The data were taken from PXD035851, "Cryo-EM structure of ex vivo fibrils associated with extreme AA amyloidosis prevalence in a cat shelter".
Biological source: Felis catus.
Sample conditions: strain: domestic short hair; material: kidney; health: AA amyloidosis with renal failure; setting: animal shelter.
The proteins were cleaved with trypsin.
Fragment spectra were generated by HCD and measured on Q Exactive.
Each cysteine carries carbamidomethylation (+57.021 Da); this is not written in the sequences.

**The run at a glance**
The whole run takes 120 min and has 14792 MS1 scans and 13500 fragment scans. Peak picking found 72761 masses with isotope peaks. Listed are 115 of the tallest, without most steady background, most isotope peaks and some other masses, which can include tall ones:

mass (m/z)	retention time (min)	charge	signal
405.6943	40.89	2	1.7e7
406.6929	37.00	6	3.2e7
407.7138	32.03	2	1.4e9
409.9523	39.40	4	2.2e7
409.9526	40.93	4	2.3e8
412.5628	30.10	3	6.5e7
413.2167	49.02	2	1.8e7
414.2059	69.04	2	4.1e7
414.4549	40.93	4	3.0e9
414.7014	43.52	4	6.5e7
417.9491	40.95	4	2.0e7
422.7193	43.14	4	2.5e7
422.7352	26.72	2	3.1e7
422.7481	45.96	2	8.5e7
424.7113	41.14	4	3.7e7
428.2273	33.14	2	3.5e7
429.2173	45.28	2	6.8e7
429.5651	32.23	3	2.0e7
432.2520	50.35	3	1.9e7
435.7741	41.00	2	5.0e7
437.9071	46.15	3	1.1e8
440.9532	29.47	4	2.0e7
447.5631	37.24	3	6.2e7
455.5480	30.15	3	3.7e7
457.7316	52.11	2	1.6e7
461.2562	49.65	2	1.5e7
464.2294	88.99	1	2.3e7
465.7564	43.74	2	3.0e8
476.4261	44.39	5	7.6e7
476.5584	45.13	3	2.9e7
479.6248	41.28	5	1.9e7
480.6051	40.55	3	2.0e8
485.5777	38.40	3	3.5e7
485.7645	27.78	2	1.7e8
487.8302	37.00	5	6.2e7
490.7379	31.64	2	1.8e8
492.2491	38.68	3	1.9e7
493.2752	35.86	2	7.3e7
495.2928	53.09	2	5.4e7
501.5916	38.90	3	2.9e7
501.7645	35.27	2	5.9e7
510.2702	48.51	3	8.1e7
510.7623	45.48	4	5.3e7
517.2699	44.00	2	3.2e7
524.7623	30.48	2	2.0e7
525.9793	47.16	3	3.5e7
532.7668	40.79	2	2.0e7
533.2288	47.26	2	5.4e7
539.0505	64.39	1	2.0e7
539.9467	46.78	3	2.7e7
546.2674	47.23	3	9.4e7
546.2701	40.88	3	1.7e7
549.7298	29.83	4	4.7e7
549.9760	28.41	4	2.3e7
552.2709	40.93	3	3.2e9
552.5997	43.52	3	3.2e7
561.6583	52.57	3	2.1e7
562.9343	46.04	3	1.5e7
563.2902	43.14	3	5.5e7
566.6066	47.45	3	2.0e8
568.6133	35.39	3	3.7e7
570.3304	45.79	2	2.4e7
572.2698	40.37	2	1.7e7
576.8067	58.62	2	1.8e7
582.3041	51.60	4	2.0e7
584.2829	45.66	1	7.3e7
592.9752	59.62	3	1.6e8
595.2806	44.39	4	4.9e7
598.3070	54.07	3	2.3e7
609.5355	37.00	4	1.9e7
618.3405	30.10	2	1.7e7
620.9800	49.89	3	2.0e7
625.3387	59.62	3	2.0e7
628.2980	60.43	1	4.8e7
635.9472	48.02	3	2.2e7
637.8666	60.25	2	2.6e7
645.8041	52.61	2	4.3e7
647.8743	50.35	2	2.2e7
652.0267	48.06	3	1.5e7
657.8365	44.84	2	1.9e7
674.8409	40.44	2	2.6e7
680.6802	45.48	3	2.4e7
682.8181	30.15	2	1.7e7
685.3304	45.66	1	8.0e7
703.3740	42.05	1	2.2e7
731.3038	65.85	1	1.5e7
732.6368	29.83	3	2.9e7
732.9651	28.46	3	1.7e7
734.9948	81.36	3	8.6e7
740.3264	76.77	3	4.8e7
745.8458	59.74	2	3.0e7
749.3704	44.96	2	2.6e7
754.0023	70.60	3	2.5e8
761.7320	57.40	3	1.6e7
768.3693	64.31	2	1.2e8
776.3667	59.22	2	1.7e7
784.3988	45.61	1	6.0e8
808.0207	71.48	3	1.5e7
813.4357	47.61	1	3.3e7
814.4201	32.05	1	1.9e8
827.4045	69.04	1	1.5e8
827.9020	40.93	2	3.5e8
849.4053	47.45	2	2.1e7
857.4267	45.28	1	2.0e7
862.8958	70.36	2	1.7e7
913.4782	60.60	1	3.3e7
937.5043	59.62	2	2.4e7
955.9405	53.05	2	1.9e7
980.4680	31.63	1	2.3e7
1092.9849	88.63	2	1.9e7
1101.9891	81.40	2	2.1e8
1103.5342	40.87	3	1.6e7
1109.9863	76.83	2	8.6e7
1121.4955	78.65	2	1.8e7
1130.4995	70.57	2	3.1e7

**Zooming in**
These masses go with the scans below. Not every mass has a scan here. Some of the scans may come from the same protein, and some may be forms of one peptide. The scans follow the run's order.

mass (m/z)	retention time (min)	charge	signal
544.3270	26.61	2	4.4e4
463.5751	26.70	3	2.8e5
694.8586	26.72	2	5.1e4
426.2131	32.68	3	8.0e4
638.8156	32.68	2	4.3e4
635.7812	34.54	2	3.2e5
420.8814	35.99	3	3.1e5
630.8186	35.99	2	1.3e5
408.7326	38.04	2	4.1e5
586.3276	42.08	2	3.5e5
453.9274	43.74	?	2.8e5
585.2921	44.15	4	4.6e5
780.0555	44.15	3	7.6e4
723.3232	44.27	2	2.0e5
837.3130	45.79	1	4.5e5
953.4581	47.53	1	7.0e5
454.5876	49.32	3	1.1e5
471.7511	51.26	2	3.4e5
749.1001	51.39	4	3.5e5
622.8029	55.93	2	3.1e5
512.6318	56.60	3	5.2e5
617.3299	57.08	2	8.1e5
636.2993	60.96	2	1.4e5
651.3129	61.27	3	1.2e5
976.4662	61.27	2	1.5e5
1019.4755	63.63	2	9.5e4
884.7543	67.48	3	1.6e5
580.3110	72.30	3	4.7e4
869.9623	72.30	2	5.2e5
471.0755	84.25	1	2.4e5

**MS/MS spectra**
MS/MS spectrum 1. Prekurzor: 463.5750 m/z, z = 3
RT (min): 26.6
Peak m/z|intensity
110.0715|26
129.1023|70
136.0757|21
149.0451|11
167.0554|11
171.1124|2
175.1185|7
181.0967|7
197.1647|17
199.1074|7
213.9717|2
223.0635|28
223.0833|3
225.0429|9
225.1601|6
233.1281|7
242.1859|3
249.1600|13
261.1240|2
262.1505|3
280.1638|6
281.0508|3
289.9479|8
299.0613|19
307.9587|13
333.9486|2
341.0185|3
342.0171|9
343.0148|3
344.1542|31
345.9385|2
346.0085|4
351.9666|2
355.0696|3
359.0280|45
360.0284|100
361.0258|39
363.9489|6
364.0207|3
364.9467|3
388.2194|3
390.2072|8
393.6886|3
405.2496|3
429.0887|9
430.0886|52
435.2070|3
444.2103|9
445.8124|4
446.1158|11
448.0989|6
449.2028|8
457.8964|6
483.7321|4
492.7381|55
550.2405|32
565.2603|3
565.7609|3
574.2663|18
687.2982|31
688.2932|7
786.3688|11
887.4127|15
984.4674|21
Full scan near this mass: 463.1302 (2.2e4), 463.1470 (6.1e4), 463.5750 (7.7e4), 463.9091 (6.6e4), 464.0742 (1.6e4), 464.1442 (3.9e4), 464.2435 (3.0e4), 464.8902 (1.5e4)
Explained peaks:
y1: 175.1185
y2: 262.1505
y3: 390.2072
y4: 550.2405
y5: 687.2982
y5^2: 344.1542
y6: 786.3688
y6^2: 393.6886
y7: 887.4127
y7^2: 444.2103
y8: 984.4674
y8^2: 492.7381
y9^2: 574.2663
b2: 242.1859
b3: 405.2496
y7-18^2: 435.2070
y8-18^2: 483.7321
y9-18^2: 565.2603
y9-17^2: 565.7609
b2-17: 225.1601
b3-17: 388.2194
prec-17^3: 457.8964
imm H: 110.0715
imm Y: 136.0757
Best candidate: KIYPTVHCQSR
Match confidence: 99%

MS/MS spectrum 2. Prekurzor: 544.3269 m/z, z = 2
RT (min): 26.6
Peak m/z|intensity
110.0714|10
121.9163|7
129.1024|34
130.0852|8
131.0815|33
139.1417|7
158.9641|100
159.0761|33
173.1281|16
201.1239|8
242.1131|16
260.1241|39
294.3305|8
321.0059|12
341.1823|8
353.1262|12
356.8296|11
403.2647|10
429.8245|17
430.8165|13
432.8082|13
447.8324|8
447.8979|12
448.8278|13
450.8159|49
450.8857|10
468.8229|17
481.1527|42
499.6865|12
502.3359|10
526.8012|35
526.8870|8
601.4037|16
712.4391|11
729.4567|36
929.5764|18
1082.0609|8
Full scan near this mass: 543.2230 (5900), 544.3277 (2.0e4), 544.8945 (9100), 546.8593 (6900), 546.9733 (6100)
Explained peaks:
y4: 403.2647
y5: 502.3359
y6: 601.4037
y7: 729.4567
y9: 929.5764
b2: 159.0761
b3: 260.1241
y1-18: 129.1024
y1-17: 130.0852
y7-17: 712.4391
b3-18: 242.1131
b4-18: 341.1823
a2: 131.0815
Best candidate: SATVQVVAGKK
Match confidence: 99%

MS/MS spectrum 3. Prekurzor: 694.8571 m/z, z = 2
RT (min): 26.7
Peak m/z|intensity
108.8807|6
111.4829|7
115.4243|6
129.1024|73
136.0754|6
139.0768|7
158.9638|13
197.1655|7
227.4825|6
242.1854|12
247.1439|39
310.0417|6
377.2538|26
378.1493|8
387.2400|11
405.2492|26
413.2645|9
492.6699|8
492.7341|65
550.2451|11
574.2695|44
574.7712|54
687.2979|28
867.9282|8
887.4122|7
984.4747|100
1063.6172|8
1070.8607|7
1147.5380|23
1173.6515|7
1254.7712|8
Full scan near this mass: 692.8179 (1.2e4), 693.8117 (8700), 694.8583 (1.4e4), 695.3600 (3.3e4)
The same neutral mass as scan 1, in a different charge state and at about the same time. Recurring here: scan 1's b2, b3, y4, y5, y7, y8, y8^2 and y9^2.
Explained peaks:
y4: 550.2451
y5: 687.2979
y7: 887.4122
y8: 984.4747
y8^2: 492.7341
y9: 1147.5380
y9^2: 574.2695
b2: 242.1854
b3: 405.2492
b3-18: 387.2400
a3: 377.2538
imm Y: 136.0754
y9^2 13C: 574.7712
Best candidate: KIYPTVHCQSR
Match confidence: 99%

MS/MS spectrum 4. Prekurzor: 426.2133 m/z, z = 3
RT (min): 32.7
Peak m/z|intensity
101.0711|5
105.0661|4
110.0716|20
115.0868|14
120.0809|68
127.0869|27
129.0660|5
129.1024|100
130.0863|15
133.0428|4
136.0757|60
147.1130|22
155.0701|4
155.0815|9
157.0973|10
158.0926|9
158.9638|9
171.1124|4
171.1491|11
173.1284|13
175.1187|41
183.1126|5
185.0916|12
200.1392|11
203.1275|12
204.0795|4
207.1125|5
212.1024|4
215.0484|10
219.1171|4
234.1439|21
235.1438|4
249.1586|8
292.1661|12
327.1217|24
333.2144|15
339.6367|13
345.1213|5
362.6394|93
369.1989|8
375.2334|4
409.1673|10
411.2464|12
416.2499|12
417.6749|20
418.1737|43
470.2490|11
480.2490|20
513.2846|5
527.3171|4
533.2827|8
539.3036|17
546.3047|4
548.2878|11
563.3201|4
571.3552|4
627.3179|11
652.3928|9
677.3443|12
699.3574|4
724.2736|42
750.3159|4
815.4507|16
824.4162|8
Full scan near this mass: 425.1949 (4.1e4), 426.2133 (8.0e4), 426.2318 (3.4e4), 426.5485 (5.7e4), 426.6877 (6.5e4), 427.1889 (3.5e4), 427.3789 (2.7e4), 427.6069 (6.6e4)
Explained peaks:
y1: 147.1130
y2: 234.1439
y3: 333.2144
y4: 480.2490
y5: 627.3179
b2: 292.1661
y1-18: 129.1024
y1-17: 130.0863
y4-64: 416.2499
y5-64: 563.3201
y8-64: 824.4162
imm F: 120.0809
imm Y: 136.0757
Best candidate: YKPSSSFM[+15.9949]VSK
Match confidence: 99%

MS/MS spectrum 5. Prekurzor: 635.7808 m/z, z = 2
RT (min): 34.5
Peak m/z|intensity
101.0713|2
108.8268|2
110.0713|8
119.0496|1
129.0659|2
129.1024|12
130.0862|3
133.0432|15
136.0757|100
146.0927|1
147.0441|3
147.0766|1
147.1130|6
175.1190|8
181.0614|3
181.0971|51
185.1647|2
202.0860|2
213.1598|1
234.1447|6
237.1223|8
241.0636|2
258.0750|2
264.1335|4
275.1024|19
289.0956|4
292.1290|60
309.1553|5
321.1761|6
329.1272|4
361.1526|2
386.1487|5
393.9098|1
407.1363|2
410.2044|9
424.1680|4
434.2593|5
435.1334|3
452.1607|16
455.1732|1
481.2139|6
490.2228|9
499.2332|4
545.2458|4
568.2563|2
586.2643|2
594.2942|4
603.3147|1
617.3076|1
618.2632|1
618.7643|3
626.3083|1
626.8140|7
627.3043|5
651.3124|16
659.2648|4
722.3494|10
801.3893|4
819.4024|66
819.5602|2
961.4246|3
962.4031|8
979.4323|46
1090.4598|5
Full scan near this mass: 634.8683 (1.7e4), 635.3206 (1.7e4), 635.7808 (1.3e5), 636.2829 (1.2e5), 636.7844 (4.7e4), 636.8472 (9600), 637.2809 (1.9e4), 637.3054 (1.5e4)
Explained peaks:
y1: 147.1130
y2: 234.1447
y3: 321.1761
y4: 434.2593
y5: 594.2942
y6: 651.3124
y7: 722.3494
y8: 819.4024
y8^2: 410.2044
y9: 979.4323
y9^2: 490.2228
b2: 292.1290
b3: 452.1607
y1-18: 129.1024
y1-17: 130.0862
y8-18: 801.3893
y9-18: 961.4246
y9-17: 962.4031
y9-18^2: 481.2139
y10-17: 1090.4598
y10-18^2: 545.2458
b2-17: 275.1024
b3-17: 435.1334
b6-18: 659.2648
a2: 264.1335
a3: 424.1680
internal AG: 129.0659
internal QC: 289.0956
internal CPA: 329.1272
internal CLS: 361.1526
internal QCP: 386.1487
internal PAGCL: 499.2332
internal PAGCLS: 586.2643
imm Q: 101.0713
imm C(cam): 133.0432
imm Y: 136.0757
Best candidate: YQCPAGCLSSK
Match confidence: 99%

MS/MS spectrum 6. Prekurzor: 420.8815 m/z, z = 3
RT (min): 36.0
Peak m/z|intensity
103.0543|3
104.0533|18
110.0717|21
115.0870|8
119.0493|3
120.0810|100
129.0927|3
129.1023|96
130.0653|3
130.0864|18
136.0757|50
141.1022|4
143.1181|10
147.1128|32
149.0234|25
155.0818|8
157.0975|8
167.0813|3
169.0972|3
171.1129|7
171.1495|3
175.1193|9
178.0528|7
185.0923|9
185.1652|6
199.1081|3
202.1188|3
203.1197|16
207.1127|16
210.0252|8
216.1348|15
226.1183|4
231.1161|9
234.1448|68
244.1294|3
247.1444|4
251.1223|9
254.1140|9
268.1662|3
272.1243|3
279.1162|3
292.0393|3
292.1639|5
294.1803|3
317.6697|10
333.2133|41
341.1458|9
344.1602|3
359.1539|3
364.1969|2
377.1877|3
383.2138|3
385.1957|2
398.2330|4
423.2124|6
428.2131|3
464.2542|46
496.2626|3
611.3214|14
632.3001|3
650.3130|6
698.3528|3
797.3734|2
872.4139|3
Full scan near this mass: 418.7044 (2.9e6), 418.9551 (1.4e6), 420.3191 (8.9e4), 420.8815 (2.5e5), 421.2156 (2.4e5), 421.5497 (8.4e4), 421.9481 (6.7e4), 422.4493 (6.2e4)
Against scan 4, this peptide measures about 16.00 Da lighter. Recurring here: that scan's b2, y1, y2 and y3. Shifted by that mass: scan 4's y4 to 464.2542, y5 to 611.3214.
Explained peaks:
y1: 147.1128
y2: 234.1448
y3: 333.2133
y4: 464.2542
y5: 611.3214
y6: 698.3528
y8: 872.4139
b2: 292.1639
b6: 650.3130
b7: 797.3734
y1-18: 129.1023
y1-17: 130.0864
y2-18: 216.1348
b6-18: 632.3001
internal PS-28: 157.0975
internal PS-18: 167.0813
internal PS: 185.0923
internal MV-28: 203.1197
internal MV: 231.1161
internal FM-28: 251.1223
internal PSS-18: 254.1140
internal PSS: 272.1243
internal FM: 279.1162
internal PSSS: 359.1539
imm M: 104.0533
imm F: 120.0810
imm Y: 136.0757
Best candidate: YKPSSSFMVSK
Match confidence: 99%

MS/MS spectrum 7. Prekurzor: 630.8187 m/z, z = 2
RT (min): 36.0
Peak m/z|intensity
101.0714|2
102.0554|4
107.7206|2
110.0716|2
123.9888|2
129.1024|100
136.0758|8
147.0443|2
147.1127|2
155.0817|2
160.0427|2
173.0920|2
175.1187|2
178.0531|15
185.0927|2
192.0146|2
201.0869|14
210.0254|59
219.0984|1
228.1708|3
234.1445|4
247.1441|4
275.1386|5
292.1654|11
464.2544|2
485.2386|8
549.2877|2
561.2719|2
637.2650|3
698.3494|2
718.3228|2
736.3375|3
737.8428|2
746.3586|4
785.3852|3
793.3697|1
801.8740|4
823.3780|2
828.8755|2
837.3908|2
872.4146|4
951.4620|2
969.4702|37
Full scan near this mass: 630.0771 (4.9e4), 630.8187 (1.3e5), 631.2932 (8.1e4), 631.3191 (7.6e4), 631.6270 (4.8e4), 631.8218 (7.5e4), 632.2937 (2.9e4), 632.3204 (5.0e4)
The same neutral mass as scan 6, at another charge and at about the same time. Recurring here: scan 6's b2, y1, y2, y4, y6 and y8.
Explained peaks:
y1: 147.1127
y2: 234.1445
y4: 464.2544
y6: 698.3494
y7: 785.3852
y8: 872.4146
y9: 969.4702
y9^2: 485.2386
y10^2: 549.2877
b2: 292.1654
y1-18: 129.1024
y9-18: 951.4620
b2-17: 275.1386
internal PSSSFM: 637.2650
imm Y: 136.0758
Best candidate: YKPSSSFMVSK
Match confidence: 99%

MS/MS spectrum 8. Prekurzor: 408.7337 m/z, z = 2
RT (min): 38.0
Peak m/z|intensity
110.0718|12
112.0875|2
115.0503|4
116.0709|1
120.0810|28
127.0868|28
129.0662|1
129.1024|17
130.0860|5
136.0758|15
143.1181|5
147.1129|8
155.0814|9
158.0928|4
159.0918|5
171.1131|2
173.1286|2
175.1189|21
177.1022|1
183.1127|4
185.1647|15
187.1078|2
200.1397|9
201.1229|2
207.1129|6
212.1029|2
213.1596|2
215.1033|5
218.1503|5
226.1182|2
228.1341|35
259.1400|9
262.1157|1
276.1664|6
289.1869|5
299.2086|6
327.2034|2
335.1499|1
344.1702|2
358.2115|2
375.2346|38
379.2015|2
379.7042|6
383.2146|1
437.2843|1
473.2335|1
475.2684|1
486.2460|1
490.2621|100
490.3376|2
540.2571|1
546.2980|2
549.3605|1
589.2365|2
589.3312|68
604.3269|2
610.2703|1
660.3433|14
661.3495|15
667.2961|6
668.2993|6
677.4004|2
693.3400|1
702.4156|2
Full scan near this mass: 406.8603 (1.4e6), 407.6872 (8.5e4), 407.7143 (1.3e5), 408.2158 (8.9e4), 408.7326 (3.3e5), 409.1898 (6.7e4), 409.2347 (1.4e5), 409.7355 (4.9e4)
Explained peaks:
y1: 175.1189
y2: 276.1664
y3: 375.2346
y4: 490.2621
y5: 589.3312
y6: 702.4156
b2: 115.0503
b3: 228.1341
b4: 327.2034
y1-17: 158.0928
y2-17: 259.1400
y3-17: 358.2115
y4-17: 473.2335
a3: 200.1397
a4: 299.2086
internal GL-28: 143.1181
internal GL: 171.1131
internal VT-28: 173.1286
internal VT-18: 183.1127
internal LV-28: 185.1647
internal VD-28: 187.1078
internal VT: 201.1229
internal LV: 213.1596
internal VD: 215.1033
imm R-17: 112.0875
Best candidate: GGLVDVTR
Match confidence: 99%

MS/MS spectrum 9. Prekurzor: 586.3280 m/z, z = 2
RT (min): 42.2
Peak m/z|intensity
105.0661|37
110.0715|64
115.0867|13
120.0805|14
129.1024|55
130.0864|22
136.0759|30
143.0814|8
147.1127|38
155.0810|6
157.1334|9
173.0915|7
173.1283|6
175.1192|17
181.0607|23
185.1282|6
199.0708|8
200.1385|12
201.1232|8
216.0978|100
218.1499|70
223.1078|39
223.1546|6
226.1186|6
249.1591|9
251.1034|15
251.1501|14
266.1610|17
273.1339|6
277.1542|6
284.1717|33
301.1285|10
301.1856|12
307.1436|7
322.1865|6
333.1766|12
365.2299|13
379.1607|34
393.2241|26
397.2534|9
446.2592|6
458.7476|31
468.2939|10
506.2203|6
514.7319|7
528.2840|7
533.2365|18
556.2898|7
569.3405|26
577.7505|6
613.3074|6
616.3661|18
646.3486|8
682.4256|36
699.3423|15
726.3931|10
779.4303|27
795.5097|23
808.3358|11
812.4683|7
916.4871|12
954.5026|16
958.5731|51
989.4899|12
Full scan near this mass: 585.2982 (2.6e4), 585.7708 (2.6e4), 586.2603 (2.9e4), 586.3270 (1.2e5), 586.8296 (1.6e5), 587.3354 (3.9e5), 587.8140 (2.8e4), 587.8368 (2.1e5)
Explained peaks:
y1: 147.1127
y2: 218.1499
y3: 333.1766
y4: 446.2592
y6: 616.3661
y7: 779.4303
y8: 916.4871
y8^2: 458.7476
b2: 143.0814
b4: 393.2241
b5: 556.2898
b6: 613.3074
b7: 726.3931
b9: 954.5026
y1-18: 129.1024
y1-17: 130.0864
y2-18: 200.1385
y2-17: 201.1232
a2: 115.0867
a4: 365.2299
internal AIH: 322.1865
imm H: 110.0715
imm Y: 136.0759
Best candidate: AAIHYGILDAK
Match confidence: 99%

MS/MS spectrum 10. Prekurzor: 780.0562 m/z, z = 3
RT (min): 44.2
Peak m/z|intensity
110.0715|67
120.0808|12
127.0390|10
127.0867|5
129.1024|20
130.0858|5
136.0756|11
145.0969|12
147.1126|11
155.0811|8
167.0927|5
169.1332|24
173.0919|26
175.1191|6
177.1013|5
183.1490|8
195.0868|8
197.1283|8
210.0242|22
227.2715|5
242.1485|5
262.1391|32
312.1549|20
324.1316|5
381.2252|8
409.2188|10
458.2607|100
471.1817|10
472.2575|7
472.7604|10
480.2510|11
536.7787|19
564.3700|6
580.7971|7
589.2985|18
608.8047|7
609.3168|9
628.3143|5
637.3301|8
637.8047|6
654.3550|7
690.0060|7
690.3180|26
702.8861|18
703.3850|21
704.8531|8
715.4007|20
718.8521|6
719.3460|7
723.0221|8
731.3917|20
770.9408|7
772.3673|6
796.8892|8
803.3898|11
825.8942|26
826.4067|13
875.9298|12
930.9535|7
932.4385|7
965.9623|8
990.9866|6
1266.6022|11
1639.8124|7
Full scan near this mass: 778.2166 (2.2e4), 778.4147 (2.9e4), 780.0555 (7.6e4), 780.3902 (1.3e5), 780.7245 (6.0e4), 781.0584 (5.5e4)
Explained peaks:
y1: 147.1126
y2: 262.1391
y4: 458.2607
y5: 589.2985
y7: 803.3898
y12: 1266.6022
b2: 173.0919
b4: 409.2188
b5: 480.2510
b10^2: 472.2575
b11^2: 536.7787
b13^2: 608.8047
b15^2: 718.8521
b17^2: 825.8942
y1-18: 129.1024
y1-17: 130.0858
b2-18: 155.0811
b14-18^2: 628.3143
a2: 145.0969
a4: 381.2252
internal GH-28: 167.0927
internal PV-28: 169.1332
internal GH: 195.0868
internal PV: 197.1283
internal PVD: 312.1549
internal GHE: 324.1316
imm H: 110.0715
imm Y: 136.0756
Best candidate: TAVHAGVIGHESGGYVDVMPVDK
Match confidence: 99%

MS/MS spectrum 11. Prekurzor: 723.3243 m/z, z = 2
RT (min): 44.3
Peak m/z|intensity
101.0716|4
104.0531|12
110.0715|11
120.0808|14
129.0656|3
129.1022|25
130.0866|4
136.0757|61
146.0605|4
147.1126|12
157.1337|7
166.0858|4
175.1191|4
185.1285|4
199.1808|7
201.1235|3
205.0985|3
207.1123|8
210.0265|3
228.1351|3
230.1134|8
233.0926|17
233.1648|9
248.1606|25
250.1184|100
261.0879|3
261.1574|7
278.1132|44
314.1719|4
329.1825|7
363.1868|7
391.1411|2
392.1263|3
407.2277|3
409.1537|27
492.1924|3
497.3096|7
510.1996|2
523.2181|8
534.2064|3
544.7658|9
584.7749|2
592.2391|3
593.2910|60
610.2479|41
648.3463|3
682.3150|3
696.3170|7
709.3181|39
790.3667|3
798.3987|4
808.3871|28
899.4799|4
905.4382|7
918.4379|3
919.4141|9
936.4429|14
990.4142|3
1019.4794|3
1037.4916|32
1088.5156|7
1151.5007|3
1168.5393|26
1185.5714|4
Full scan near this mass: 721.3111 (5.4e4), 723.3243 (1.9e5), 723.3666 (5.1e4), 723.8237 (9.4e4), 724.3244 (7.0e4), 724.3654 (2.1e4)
Explained peaks:
y1: 147.1126
y2: 248.1606
y3: 363.1868
y4: 523.2181
y5: 610.2479
y6: 709.3181
y7: 808.3871
y8: 936.4429
y9: 1037.4916
y10: 1168.5393
y10^2: 584.7749
b2: 278.1132
b3: 409.1537
b4: 510.1996
y1-18: 129.1022
y1-17: 130.0866
y5-18: 592.2391
y8-18: 918.4379
y8-17: 919.4141
y9-18: 1019.4794
y10-17: 1151.5007
b2-17: 261.0879
b3-18: 391.1411
b3-17: 392.1263
b4-18: 492.1924
a2: 250.1184
internal QV: 228.1351
internal TQ: 230.1134
internal TQV: 329.1825
imm Q: 101.0716
imm M: 104.0531
imm Y: 136.0757
Best candidate: NYMTQVVSCDTK
Match confidence: 99%

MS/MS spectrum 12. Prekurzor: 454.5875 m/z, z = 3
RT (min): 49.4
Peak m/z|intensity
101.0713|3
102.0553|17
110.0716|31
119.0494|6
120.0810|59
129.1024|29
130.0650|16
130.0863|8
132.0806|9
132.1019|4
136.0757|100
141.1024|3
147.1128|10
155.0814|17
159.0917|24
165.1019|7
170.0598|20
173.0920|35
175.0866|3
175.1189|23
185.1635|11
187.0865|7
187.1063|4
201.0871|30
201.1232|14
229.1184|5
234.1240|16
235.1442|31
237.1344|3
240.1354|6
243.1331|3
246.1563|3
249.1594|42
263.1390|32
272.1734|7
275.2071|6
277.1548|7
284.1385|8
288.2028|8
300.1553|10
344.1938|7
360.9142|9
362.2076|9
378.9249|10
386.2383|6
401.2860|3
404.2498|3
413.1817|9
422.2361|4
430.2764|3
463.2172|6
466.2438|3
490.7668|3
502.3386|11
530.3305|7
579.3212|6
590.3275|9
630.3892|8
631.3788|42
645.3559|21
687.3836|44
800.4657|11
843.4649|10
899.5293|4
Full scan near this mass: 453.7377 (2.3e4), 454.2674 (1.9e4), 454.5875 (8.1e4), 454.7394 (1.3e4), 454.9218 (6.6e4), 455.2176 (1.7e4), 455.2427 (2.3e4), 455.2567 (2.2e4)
Explained peaks:
y1: 147.1128
y2: 275.2071
y3: 404.2498
y4: 590.3275
y5: 687.3836
y5^2: 344.1938
y6: 800.4657
y7: 899.5293
b2: 201.0871
b3: 300.1553
b4: 463.2172
y1-18: 129.1024
y1-17: 130.0863
y3-18: 386.2383
a2: 173.0920
internal VYV: 362.2076
internal PWE: 413.1817
imm E: 102.0553
imm Y: 136.0757
imm W: 159.0917
Best candidate: AEVYVIPWEKK
Match confidence: 99%

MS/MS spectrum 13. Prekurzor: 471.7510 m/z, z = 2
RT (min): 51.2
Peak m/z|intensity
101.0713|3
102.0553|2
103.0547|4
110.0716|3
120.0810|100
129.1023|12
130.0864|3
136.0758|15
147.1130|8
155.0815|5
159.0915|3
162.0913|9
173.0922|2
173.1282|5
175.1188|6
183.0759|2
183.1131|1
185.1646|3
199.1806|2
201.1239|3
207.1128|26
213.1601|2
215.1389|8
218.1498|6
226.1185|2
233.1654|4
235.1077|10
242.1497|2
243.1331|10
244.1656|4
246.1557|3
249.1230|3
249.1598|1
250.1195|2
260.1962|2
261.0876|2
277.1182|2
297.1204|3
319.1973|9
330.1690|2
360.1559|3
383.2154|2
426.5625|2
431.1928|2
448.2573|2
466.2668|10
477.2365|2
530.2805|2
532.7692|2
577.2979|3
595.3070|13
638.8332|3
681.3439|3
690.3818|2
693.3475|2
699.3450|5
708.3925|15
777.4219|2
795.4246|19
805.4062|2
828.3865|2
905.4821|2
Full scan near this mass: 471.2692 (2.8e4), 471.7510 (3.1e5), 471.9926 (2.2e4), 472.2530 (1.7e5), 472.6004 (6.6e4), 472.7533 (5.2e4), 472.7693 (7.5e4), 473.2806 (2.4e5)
Explained peaks:
y1: 147.1130
y2: 218.1498
y3: 319.1973
y4: 466.2668
y5: 595.3070
y6: 708.3925
y7: 795.4246
b2: 235.1077
b4: 477.2365
y1-18: 129.1023
y1-17: 130.0864
y2-17: 201.1239
y4-18: 448.2573
y5-18: 577.2979
y6-18: 690.3818
a2: 207.1128
internal TA-18: 155.0815
internal TA: 173.0922
internal IE-28: 215.1389
internal IE: 243.1331
internal FT: 249.1230
internal EF: 277.1182
imm E: 102.0553
imm F: 120.0810
Best candidate: FSIEFTAK
Match confidence: 99%

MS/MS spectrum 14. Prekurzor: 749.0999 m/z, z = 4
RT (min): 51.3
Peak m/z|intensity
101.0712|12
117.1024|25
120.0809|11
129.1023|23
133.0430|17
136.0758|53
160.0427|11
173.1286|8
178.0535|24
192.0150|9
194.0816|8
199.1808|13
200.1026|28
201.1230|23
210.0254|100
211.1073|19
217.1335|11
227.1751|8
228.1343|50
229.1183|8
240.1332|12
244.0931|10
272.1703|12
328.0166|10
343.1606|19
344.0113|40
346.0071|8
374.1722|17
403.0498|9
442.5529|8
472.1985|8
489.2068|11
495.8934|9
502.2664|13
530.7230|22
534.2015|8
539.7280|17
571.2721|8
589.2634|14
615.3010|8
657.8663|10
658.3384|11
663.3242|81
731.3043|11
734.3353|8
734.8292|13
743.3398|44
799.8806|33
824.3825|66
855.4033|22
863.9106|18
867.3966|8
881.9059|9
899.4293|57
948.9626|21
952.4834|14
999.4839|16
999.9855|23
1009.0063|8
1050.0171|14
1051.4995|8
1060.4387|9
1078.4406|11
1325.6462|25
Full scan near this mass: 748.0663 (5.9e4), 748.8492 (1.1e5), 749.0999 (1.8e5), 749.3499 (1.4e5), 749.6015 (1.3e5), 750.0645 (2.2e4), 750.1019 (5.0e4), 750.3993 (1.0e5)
Explained peaks:
y2: 272.1703
y7: 824.3825
y8: 952.4834
y11: 1325.6462
y11^2: 663.3242
y11^3: 442.5529
y12^2: 743.3398
y12^3: 495.8934
y13^2: 799.8806
y14^2: 863.9106
y15^2: 899.4293
y16^2: 948.9626
y17^2: 999.4839
y18^2: 1050.0171
b2: 228.1343
b3: 343.1606
b5: 571.2721
b6: 731.3043
y12-18^2: 734.3353
y12-17^2: 734.8292
y14-17^2: 855.4033
b2-17: 211.1073
b9-18: 1078.4406
internal TV-28: 173.1286
internal AQ: 200.1026
internal TV: 201.1230
internal DL: 229.1183
internal QD: 244.0931
internal PFE: 374.1722
internal PFEK: 502.2664
internal CPFE: 534.2015
imm Q: 101.0712
imm F: 120.0809
imm C(cam): 133.0430
imm Y: 136.0758
y17^2 13C: 999.9855
Best candidate: VQDLDCYTTVAQLCPFEKPGTHCPR picked at isotope +1
Match confidence: 99%

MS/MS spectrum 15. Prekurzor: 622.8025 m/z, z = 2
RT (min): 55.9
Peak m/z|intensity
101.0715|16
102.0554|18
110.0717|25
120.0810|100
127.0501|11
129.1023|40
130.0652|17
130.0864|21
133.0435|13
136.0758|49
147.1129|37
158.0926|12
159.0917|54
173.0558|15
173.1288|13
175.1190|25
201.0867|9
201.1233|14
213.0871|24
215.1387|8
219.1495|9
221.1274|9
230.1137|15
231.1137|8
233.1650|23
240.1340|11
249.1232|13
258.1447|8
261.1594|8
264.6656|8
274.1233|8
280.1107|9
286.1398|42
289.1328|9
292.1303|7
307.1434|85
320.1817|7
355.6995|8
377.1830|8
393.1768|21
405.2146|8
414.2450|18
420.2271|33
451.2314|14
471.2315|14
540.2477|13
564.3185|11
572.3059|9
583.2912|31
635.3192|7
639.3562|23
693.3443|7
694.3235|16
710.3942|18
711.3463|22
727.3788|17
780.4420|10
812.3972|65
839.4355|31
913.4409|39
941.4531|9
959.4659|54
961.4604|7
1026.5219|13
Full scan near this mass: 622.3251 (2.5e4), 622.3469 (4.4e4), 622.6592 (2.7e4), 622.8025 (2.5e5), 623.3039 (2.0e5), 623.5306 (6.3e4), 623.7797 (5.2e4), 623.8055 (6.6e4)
Explained peaks:
y1: 147.1129
y2: 307.1434
y3: 420.2271
y4: 583.2912
y5: 711.3463
y6: 812.3972
y7: 959.4659
b2: 173.0558
b3: 286.1398
y1-18: 129.1023
y1-17: 130.0864
y2-18: 289.1328
y5-17: 694.3235
y7-18: 941.4531
y7-18^2: 471.2315
a3: 258.1447
internal FT-28: 221.1274
internal TQ: 230.1137
internal FT-18: 231.1137
internal IF-28: 233.1650
internal FT: 249.1232
internal IF: 261.1594
internal IC: 274.1233
internal QY: 292.1303
internal FTQ: 377.1830
internal TQY: 393.1768
internal QYI: 405.2146
internal FTQY: 540.2477
imm Q: 101.0715
imm F: 120.0810
imm C(cam): 133.0435
imm Y: 136.0758
Best candidate: GDIFTQYICK
Match confidence: 99%
Looks chimeric with: RLSGPQAELGEYLFER/3 at m/z 622.32, with y1 175.1190, b4 414.2450, y3 451.2314, y4 564.3185, b6 639.3562, b7 710.3942, y5 727.3788, b8 839.4355, y7 913.4409, y8 1026.5219

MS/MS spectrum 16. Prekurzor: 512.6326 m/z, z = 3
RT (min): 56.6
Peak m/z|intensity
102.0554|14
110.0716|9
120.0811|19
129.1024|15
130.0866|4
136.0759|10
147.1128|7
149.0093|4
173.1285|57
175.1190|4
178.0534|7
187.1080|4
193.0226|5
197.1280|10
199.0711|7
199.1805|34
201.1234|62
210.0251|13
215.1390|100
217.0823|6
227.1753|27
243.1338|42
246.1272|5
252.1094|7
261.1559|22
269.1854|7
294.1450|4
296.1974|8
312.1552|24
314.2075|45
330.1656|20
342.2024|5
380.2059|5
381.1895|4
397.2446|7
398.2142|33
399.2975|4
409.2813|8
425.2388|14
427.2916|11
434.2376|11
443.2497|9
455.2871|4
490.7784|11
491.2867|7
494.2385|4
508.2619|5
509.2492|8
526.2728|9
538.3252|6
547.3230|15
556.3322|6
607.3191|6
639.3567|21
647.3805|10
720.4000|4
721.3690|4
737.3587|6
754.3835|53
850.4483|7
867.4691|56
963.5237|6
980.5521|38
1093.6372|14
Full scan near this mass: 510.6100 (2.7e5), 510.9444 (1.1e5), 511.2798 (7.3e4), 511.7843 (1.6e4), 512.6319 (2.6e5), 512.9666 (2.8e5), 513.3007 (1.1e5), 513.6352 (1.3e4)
Explained peaks:
y1: 147.1128
y2: 261.1559
y3: 398.2142
y4: 526.2728
y5: 639.3567
y6: 754.3835
y7: 867.4691
y7^2: 434.2376
y8: 980.5521
y8^2: 490.7784
y9: 1093.6372
y9^2: 547.3230
y11^2: 647.3805
b2: 243.1338
b3: 330.1656
b4: 443.2497
b5: 556.3322
y1-18: 129.1024
y1-17: 130.0866
y3-18: 380.2059
y3-17: 381.1895
y4-18: 508.2619
y4-17: 509.2492
y6-17: 737.3587
y7-17: 850.4483
y8-17: 963.5237
b3-18: 312.1552
b4-18: 425.2388
b5-18: 538.3252
a2: 215.1390
internal SL-28: 173.1285
internal ES-18: 199.0711
internal LL-28: 199.1805
internal SL: 201.1234
internal ES: 217.0823
internal LL: 227.1753
internal HN: 252.1094
internal SLL-18: 296.1974
internal SLL: 314.2075
internal LLD: 342.2024
internal SLLL: 427.2916
internal LLLD: 455.2871
internal DLQH: 494.2385
imm E: 102.0554
imm H: 110.0716
Best candidate: LESLLLLDLQHNK
Match confidence: 99%

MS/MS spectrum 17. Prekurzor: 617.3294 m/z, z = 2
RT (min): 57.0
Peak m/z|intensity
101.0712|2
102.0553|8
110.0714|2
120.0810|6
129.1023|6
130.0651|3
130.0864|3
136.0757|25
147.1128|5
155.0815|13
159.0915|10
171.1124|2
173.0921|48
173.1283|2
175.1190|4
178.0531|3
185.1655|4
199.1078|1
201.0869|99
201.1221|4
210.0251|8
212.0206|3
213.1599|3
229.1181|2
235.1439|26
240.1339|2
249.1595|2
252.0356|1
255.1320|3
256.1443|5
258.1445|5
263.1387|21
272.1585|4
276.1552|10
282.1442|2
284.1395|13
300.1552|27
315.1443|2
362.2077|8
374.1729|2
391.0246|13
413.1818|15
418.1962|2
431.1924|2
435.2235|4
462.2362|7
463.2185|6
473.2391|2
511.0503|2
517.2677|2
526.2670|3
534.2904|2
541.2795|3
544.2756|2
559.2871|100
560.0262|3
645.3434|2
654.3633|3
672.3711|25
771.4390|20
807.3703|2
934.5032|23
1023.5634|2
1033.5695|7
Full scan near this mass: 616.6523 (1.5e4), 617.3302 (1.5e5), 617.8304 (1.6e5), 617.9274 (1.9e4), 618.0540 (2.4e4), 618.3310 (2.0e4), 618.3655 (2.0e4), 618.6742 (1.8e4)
Compared with scan 12, the neutral mass is about 128.10 Da lighter. Shared peaks include that scan's b2, b3, b4 and y1. Moved by the same mass: that scan's y3 to 276.1552 (y2 here), y4 to 462.2362 (y3 here), y5 to 559.2871 (y4 here), y6 to 672.3711 (y5 here), y7 to 771.4390 (y6 here).
Explained peaks:
y1: 147.1128
y2: 276.1552
y3: 462.2362
y4: 559.2871
y5: 672.3711
y6: 771.4390
y7: 934.5032
y8: 1033.5695
b2: 201.0869
b3: 300.1552
b4: 463.2185
y1-18: 129.1023
y1-17: 130.0864
y2-18: 258.1445
y4-18: 541.2795
y5-18: 654.3633
b3-18: 282.1442
b5-18: 544.2756
a2: 173.0921
a3: 272.1585
a4: 435.2235
internal VI-28: 185.1655
internal EV-28: 201.1221
internal VI: 213.1599
internal EV: 229.1181
internal VY-28: 235.1439
internal PW-28: 256.1443
internal VY: 263.1387
internal PW: 284.1395
internal VYV: 362.2077
internal PWE: 413.1818
internal IPWE: 526.2670
imm E: 102.0553
imm Y: 136.0757
imm W: 159.0915
Best candidate: AEVYVIPWEK
Match confidence: 99%

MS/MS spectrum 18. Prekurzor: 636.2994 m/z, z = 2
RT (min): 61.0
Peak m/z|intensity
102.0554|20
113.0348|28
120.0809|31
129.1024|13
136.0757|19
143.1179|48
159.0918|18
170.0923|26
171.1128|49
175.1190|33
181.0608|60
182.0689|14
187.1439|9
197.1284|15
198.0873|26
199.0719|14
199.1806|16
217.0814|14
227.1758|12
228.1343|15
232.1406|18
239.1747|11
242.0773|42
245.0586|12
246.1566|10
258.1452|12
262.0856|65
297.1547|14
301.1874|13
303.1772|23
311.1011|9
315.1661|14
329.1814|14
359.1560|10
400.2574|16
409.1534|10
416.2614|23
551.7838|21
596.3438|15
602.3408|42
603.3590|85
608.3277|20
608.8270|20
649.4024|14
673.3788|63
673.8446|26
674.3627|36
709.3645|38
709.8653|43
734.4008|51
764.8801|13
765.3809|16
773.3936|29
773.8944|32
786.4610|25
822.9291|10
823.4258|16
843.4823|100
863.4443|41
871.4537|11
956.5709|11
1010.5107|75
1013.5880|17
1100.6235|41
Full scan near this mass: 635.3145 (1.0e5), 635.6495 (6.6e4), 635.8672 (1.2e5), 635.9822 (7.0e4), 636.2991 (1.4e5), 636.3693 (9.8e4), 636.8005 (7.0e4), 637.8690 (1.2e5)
Explained peaks:
y1: 175.1190
y2: 246.1566
y5: 603.3590
y6: 734.4008
y7: 863.4443
y8: 1010.5107
b2: 262.0856
b3: 409.1534
b2-64: 198.0873
b2-17: 245.0586
imm E: 102.0554
imm F: 120.0809
Best candidate: NM[+15.9949]FEMPFLAR
Match confidence: 99%

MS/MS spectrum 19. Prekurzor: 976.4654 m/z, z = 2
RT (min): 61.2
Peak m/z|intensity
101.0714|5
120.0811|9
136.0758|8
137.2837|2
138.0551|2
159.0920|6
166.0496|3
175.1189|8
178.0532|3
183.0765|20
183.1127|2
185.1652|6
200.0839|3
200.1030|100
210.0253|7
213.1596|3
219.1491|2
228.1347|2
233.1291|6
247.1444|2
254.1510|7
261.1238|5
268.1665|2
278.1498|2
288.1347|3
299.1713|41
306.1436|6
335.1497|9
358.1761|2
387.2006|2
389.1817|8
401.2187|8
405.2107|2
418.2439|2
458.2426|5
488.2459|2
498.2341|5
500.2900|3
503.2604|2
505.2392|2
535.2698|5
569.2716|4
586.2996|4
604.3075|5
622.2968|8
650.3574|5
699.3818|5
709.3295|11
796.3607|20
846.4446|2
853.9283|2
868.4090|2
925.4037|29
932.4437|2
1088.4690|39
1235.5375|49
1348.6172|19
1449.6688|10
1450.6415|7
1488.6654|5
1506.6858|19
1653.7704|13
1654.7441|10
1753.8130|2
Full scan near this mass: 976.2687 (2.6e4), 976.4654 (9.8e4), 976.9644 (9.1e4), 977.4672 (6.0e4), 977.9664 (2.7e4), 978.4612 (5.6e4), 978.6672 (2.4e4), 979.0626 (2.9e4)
Explained peaks:
y1: 175.1189
y2: 335.1497
y4: 535.2698
y5: 622.2968
y6: 709.3295
y7: 796.3607
y8: 925.4037
y9: 1088.4690
y10: 1235.5375
y11: 1348.6172
y12: 1449.6688
y13: 1506.6858
y14: 1653.7704
b2: 200.1030
b3: 299.1713
b5: 503.2604
b6: 604.3075
y13-18: 1488.6654
y15-17^2: 868.4090
b2-17: 183.0765
b6-18: 586.2996
b7-18: 699.3818
b8-18: 846.4446
internal VF-28: 219.1491
internal QV: 228.1347
internal VF: 247.1444
internal FGT-18: 288.1347
internal FGT: 306.1436
internal VFGT: 405.2107
imm Q: 101.0714
imm F: 120.0811
imm Y: 136.0758
Best candidate: AQVFGTLFYESSSSICR
Match confidence: 99%

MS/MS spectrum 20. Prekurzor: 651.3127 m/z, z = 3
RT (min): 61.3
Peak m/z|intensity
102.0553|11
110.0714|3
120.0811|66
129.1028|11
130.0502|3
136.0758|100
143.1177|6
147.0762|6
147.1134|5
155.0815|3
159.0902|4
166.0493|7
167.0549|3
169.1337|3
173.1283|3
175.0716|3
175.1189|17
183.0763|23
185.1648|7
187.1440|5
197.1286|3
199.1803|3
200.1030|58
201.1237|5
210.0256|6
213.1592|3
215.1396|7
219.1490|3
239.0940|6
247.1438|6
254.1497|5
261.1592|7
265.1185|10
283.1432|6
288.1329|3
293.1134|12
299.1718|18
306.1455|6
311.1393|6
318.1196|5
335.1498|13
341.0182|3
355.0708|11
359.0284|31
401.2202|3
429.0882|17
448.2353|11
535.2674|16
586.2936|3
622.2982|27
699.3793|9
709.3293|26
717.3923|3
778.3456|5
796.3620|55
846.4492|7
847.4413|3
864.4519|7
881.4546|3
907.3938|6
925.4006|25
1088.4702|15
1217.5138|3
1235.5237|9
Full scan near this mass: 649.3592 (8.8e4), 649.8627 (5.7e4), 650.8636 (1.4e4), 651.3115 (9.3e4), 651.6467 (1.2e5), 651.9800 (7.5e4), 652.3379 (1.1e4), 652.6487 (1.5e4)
The same neutral mass as scan 19, at another charge and at about the same time. Recurring here: that scan's y1, y2, y4, y5, y6, y7, y8 and y9.
Explained peaks:
y1: 175.1189
y2: 335.1498
y3: 448.2353
y4: 535.2674
y5: 622.2982
y6: 709.3293
y7: 796.3620
y8: 925.4006
y9: 1088.4702
b2: 200.1030
b3: 299.1718
b7: 717.3923
y2-17: 318.1196
y7-18: 778.3456
y8-18: 907.3938
b2-17: 183.0763
b6-18: 586.2936
b7-18: 699.3793
b8-18: 846.4492
b8-17: 847.4413
internal SS-28: 147.0762
internal SI-28: 173.1283
internal SS: 175.0716
internal TL-28: 187.1440
internal TL-18: 197.1286
internal SI: 201.1237
internal TL: 215.1396
internal VF-28: 219.1490
internal VF: 247.1438
internal LF: 261.1592
internal YE-28: 265.1185
internal FY-28: 283.1432
internal FGT-18: 288.1329
internal YE: 293.1134
internal FGT: 306.1455
internal FY: 311.1393
imm E: 102.0553
imm F: 120.0811
imm Y: 136.0758
Best candidate: AQVFGTLFYESSSSICR
Match confidence: 99%

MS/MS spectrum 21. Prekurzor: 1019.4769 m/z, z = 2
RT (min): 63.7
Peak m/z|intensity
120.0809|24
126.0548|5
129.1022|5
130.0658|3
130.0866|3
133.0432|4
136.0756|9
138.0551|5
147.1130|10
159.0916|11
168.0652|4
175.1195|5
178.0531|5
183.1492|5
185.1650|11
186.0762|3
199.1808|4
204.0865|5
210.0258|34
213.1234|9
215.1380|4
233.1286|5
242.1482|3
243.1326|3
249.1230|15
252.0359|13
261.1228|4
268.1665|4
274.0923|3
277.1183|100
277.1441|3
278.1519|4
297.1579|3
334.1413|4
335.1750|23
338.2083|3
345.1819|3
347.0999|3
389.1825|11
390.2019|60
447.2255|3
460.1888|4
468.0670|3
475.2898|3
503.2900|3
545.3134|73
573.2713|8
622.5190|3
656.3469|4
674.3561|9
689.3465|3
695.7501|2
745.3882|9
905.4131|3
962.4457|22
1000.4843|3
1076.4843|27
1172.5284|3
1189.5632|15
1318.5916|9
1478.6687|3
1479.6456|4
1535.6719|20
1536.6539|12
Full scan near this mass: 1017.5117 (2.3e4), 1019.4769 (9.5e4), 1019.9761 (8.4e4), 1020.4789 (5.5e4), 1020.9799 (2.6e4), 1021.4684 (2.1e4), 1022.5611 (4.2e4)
Explained peaks:
y1: 147.1130
y2: 278.1519
y3: 335.1750
y5: 545.3134
y6: 674.3561
y7: 745.3882
y8: 905.4131
y9: 962.4457
y10: 1076.4843
y11: 1189.5632
y12: 1318.5916
y13: 1478.6687
y14: 1535.6719
b2: 277.1183
b3: 390.2019
b4: 503.2900
y1-18: 129.1022
y1-17: 130.0866
y2-17: 261.1228
y6-18: 656.3469
y11-17: 1172.5284
a2: 249.1230
a4: 475.2898
internal EL-28: 215.1380
internal EL: 243.1326
internal PLG: 268.1665
internal GCE: 347.0999
internal LGCE: 460.1888
imm F: 120.0809
imm C(cam): 133.0432
Best candidate: FELLGCELNGCAEPLGMK
Match confidence: 99%

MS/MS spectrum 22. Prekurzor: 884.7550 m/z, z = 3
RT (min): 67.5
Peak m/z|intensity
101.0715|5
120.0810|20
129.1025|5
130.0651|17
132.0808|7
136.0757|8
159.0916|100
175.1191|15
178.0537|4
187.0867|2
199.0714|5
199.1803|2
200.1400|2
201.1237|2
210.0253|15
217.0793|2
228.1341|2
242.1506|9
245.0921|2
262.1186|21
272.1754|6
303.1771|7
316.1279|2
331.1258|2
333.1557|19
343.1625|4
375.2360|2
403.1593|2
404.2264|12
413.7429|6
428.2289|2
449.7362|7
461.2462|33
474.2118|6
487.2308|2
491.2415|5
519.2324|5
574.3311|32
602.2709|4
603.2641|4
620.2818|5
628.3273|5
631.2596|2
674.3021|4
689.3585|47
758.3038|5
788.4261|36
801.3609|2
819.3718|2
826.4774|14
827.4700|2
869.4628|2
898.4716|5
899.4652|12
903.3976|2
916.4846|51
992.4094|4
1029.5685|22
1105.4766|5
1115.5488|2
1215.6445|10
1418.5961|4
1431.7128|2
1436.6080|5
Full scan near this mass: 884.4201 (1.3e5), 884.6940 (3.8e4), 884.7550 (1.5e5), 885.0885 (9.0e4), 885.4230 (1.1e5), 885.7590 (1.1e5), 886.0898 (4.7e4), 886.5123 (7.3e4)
Explained peaks:
y1: 175.1191
y2: 303.1771
y3: 404.2264
y4: 461.2462
y5: 574.3311
y6: 689.3585
y7: 788.4261
y8: 916.4846
y9: 1029.5685
y10: 1215.6445
y12: 1431.7128
b2: 262.1186
b3: 333.1557
b4: 519.2324
b5: 620.2818
b7: 819.3718
b13: 1436.6080
y8-18: 898.4716
y8-17: 899.4652
y8-18^2: 449.7362
b2-17: 245.0921
b3-17: 316.1279
b5-18: 602.2709
b7-18: 801.3609
b8-17: 903.3976
b13-18: 1418.5961
a4: 491.2415
internal QV-28: 200.1400
internal QV: 228.1341
internal LQ: 242.1506
internal TND: 331.1258
internal QVD: 343.1625
internal SEW: 403.1593
internal WLQ: 428.2289
internal WTAQ: 487.2308
imm Q: 101.0715
imm F: 120.0810
imm W: 159.0916
Best candidate: FNAWTAQTNDASEWLQVDLGTQR picked at isotope +1
Match confidence: 99%

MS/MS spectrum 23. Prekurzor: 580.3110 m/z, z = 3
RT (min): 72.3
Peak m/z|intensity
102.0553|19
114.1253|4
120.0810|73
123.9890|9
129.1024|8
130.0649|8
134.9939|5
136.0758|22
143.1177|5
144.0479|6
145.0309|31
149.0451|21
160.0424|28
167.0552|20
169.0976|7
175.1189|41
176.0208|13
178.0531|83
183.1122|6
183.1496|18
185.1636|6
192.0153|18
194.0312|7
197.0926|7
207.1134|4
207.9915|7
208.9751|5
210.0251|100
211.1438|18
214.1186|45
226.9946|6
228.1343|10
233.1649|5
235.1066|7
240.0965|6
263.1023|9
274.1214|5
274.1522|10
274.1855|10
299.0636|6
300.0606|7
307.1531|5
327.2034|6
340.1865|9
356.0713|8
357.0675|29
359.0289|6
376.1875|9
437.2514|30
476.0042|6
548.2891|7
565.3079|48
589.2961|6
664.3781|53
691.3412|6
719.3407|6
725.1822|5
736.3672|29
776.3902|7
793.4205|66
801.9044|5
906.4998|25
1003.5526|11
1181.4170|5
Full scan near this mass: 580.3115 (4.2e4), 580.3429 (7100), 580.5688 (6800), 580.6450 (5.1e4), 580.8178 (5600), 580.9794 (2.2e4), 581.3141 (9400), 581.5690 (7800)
Explained peaks:
y1: 175.1189
y2: 274.1855
y3: 437.2514
y4: 565.3079
y5: 664.3781
y6: 793.4205
y7: 906.4998
y8: 1003.5526
b2: 214.1186
b3: 327.2034
b5: 589.2961
b6: 736.3672
y4-17: 548.2891
y6-17: 776.3902
b2-17: 197.0926
b6-17: 719.3407
internal PL-28: 183.1496
internal PL: 211.1438
internal NL: 228.1343
internal FD-28: 235.1066
internal FD: 263.1023
internal PLE: 340.1865
internal LFD: 376.1875
imm E: 102.0553
imm F: 120.0810
imm Y: 136.0758
Best candidate: VNLFDFPLEVQYVR
Match confidence: 99%

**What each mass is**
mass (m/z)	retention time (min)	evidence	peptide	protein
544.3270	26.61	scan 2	SATVQVVAGKK	KNG1
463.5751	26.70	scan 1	KIYPTVHCQSR	KNG1
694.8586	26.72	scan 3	KIYPTVHCQSR	KNG1
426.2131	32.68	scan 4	YKPSSSFM[+15.9949]VSK	CRISPLD2
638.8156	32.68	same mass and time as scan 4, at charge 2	YKPSSSFM[+15.9949]VSK	CRISPLD2
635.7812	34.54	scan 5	YQCPAGCLSSK	CRISPLD2
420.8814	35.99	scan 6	YKPSSSFMVSK	CRISPLD2
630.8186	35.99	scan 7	YKPSSSFMVSK	CRISPLD2
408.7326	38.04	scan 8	GGLVDVTR	CRISPLD2
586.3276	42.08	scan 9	AAIHYGILDAK	CRISPLD2
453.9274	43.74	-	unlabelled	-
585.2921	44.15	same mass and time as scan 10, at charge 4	TAVHAGVIGHESGGYVDVMPVDK	CRISPLD2
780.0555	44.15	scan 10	TAVHAGVIGHESGGYVDVMPVDK	CRISPLD2
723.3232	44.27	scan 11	NYMTQVVSCDTK	CRISPLD2
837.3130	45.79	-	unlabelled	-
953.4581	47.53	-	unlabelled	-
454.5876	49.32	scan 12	AEVYVIPWEKK	KNG1
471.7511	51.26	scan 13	FSIEFTAK	KNG1
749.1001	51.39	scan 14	VQDLDCYTTVAQLCPFEKPGTHCPR picked at isotope +1	CRISPLD2
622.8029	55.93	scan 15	GDIFTQYICK	MFGE8
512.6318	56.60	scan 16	LESLLLLDLQHNK	PRELP
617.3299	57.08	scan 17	AEVYVIPWEK	KNG1
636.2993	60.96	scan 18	NM[+15.9949]FEMPFLAR	MFGE8
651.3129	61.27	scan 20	AQVFGTLFYESSSSICR	CRISPLD2
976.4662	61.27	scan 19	AQVFGTLFYESSSSICR	CRISPLD2
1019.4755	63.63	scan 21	FELLGCELNGCAEPLGMK	MFGE8
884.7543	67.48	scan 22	FNAWTAQTNDASEWLQVDLGTQR picked at isotope +1	MFGE8
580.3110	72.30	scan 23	VNLFDFPLEVQYVR	MFGE8
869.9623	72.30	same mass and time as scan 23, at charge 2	VNLFDFPLEVQYVR	MFGE8
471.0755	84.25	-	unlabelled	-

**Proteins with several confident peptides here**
- Scans 1, 2, 3, 12, 13 and 17: 5 peptides of Cystatin kininogen-type domain-containing protein (KNG1, A0ABI7ZEX4). These scans cover residues 306-324 and 353-373 of its 644 residues.
- Scans 4, 5, 6, 7, 8, 9, 10, 11, 14, 19 and 20: 8 peptides of LCCL domain-containing protein (CRISPLD2, A0ABI7WHY0). These scans cover residues 282-293, 306-352, 373-383, 386-410 and 442-464 of its 496 residues.
- Scans 15, 18, 21, 22 and 23: 5 peptides of Milk fat globule EGF and factor V/VIII domain containing (MFGE8, A0ABI7YUF9). These scans cover residues 81-90, 228-241, 255-272, 310-332 and 391-400 of its 422 residues.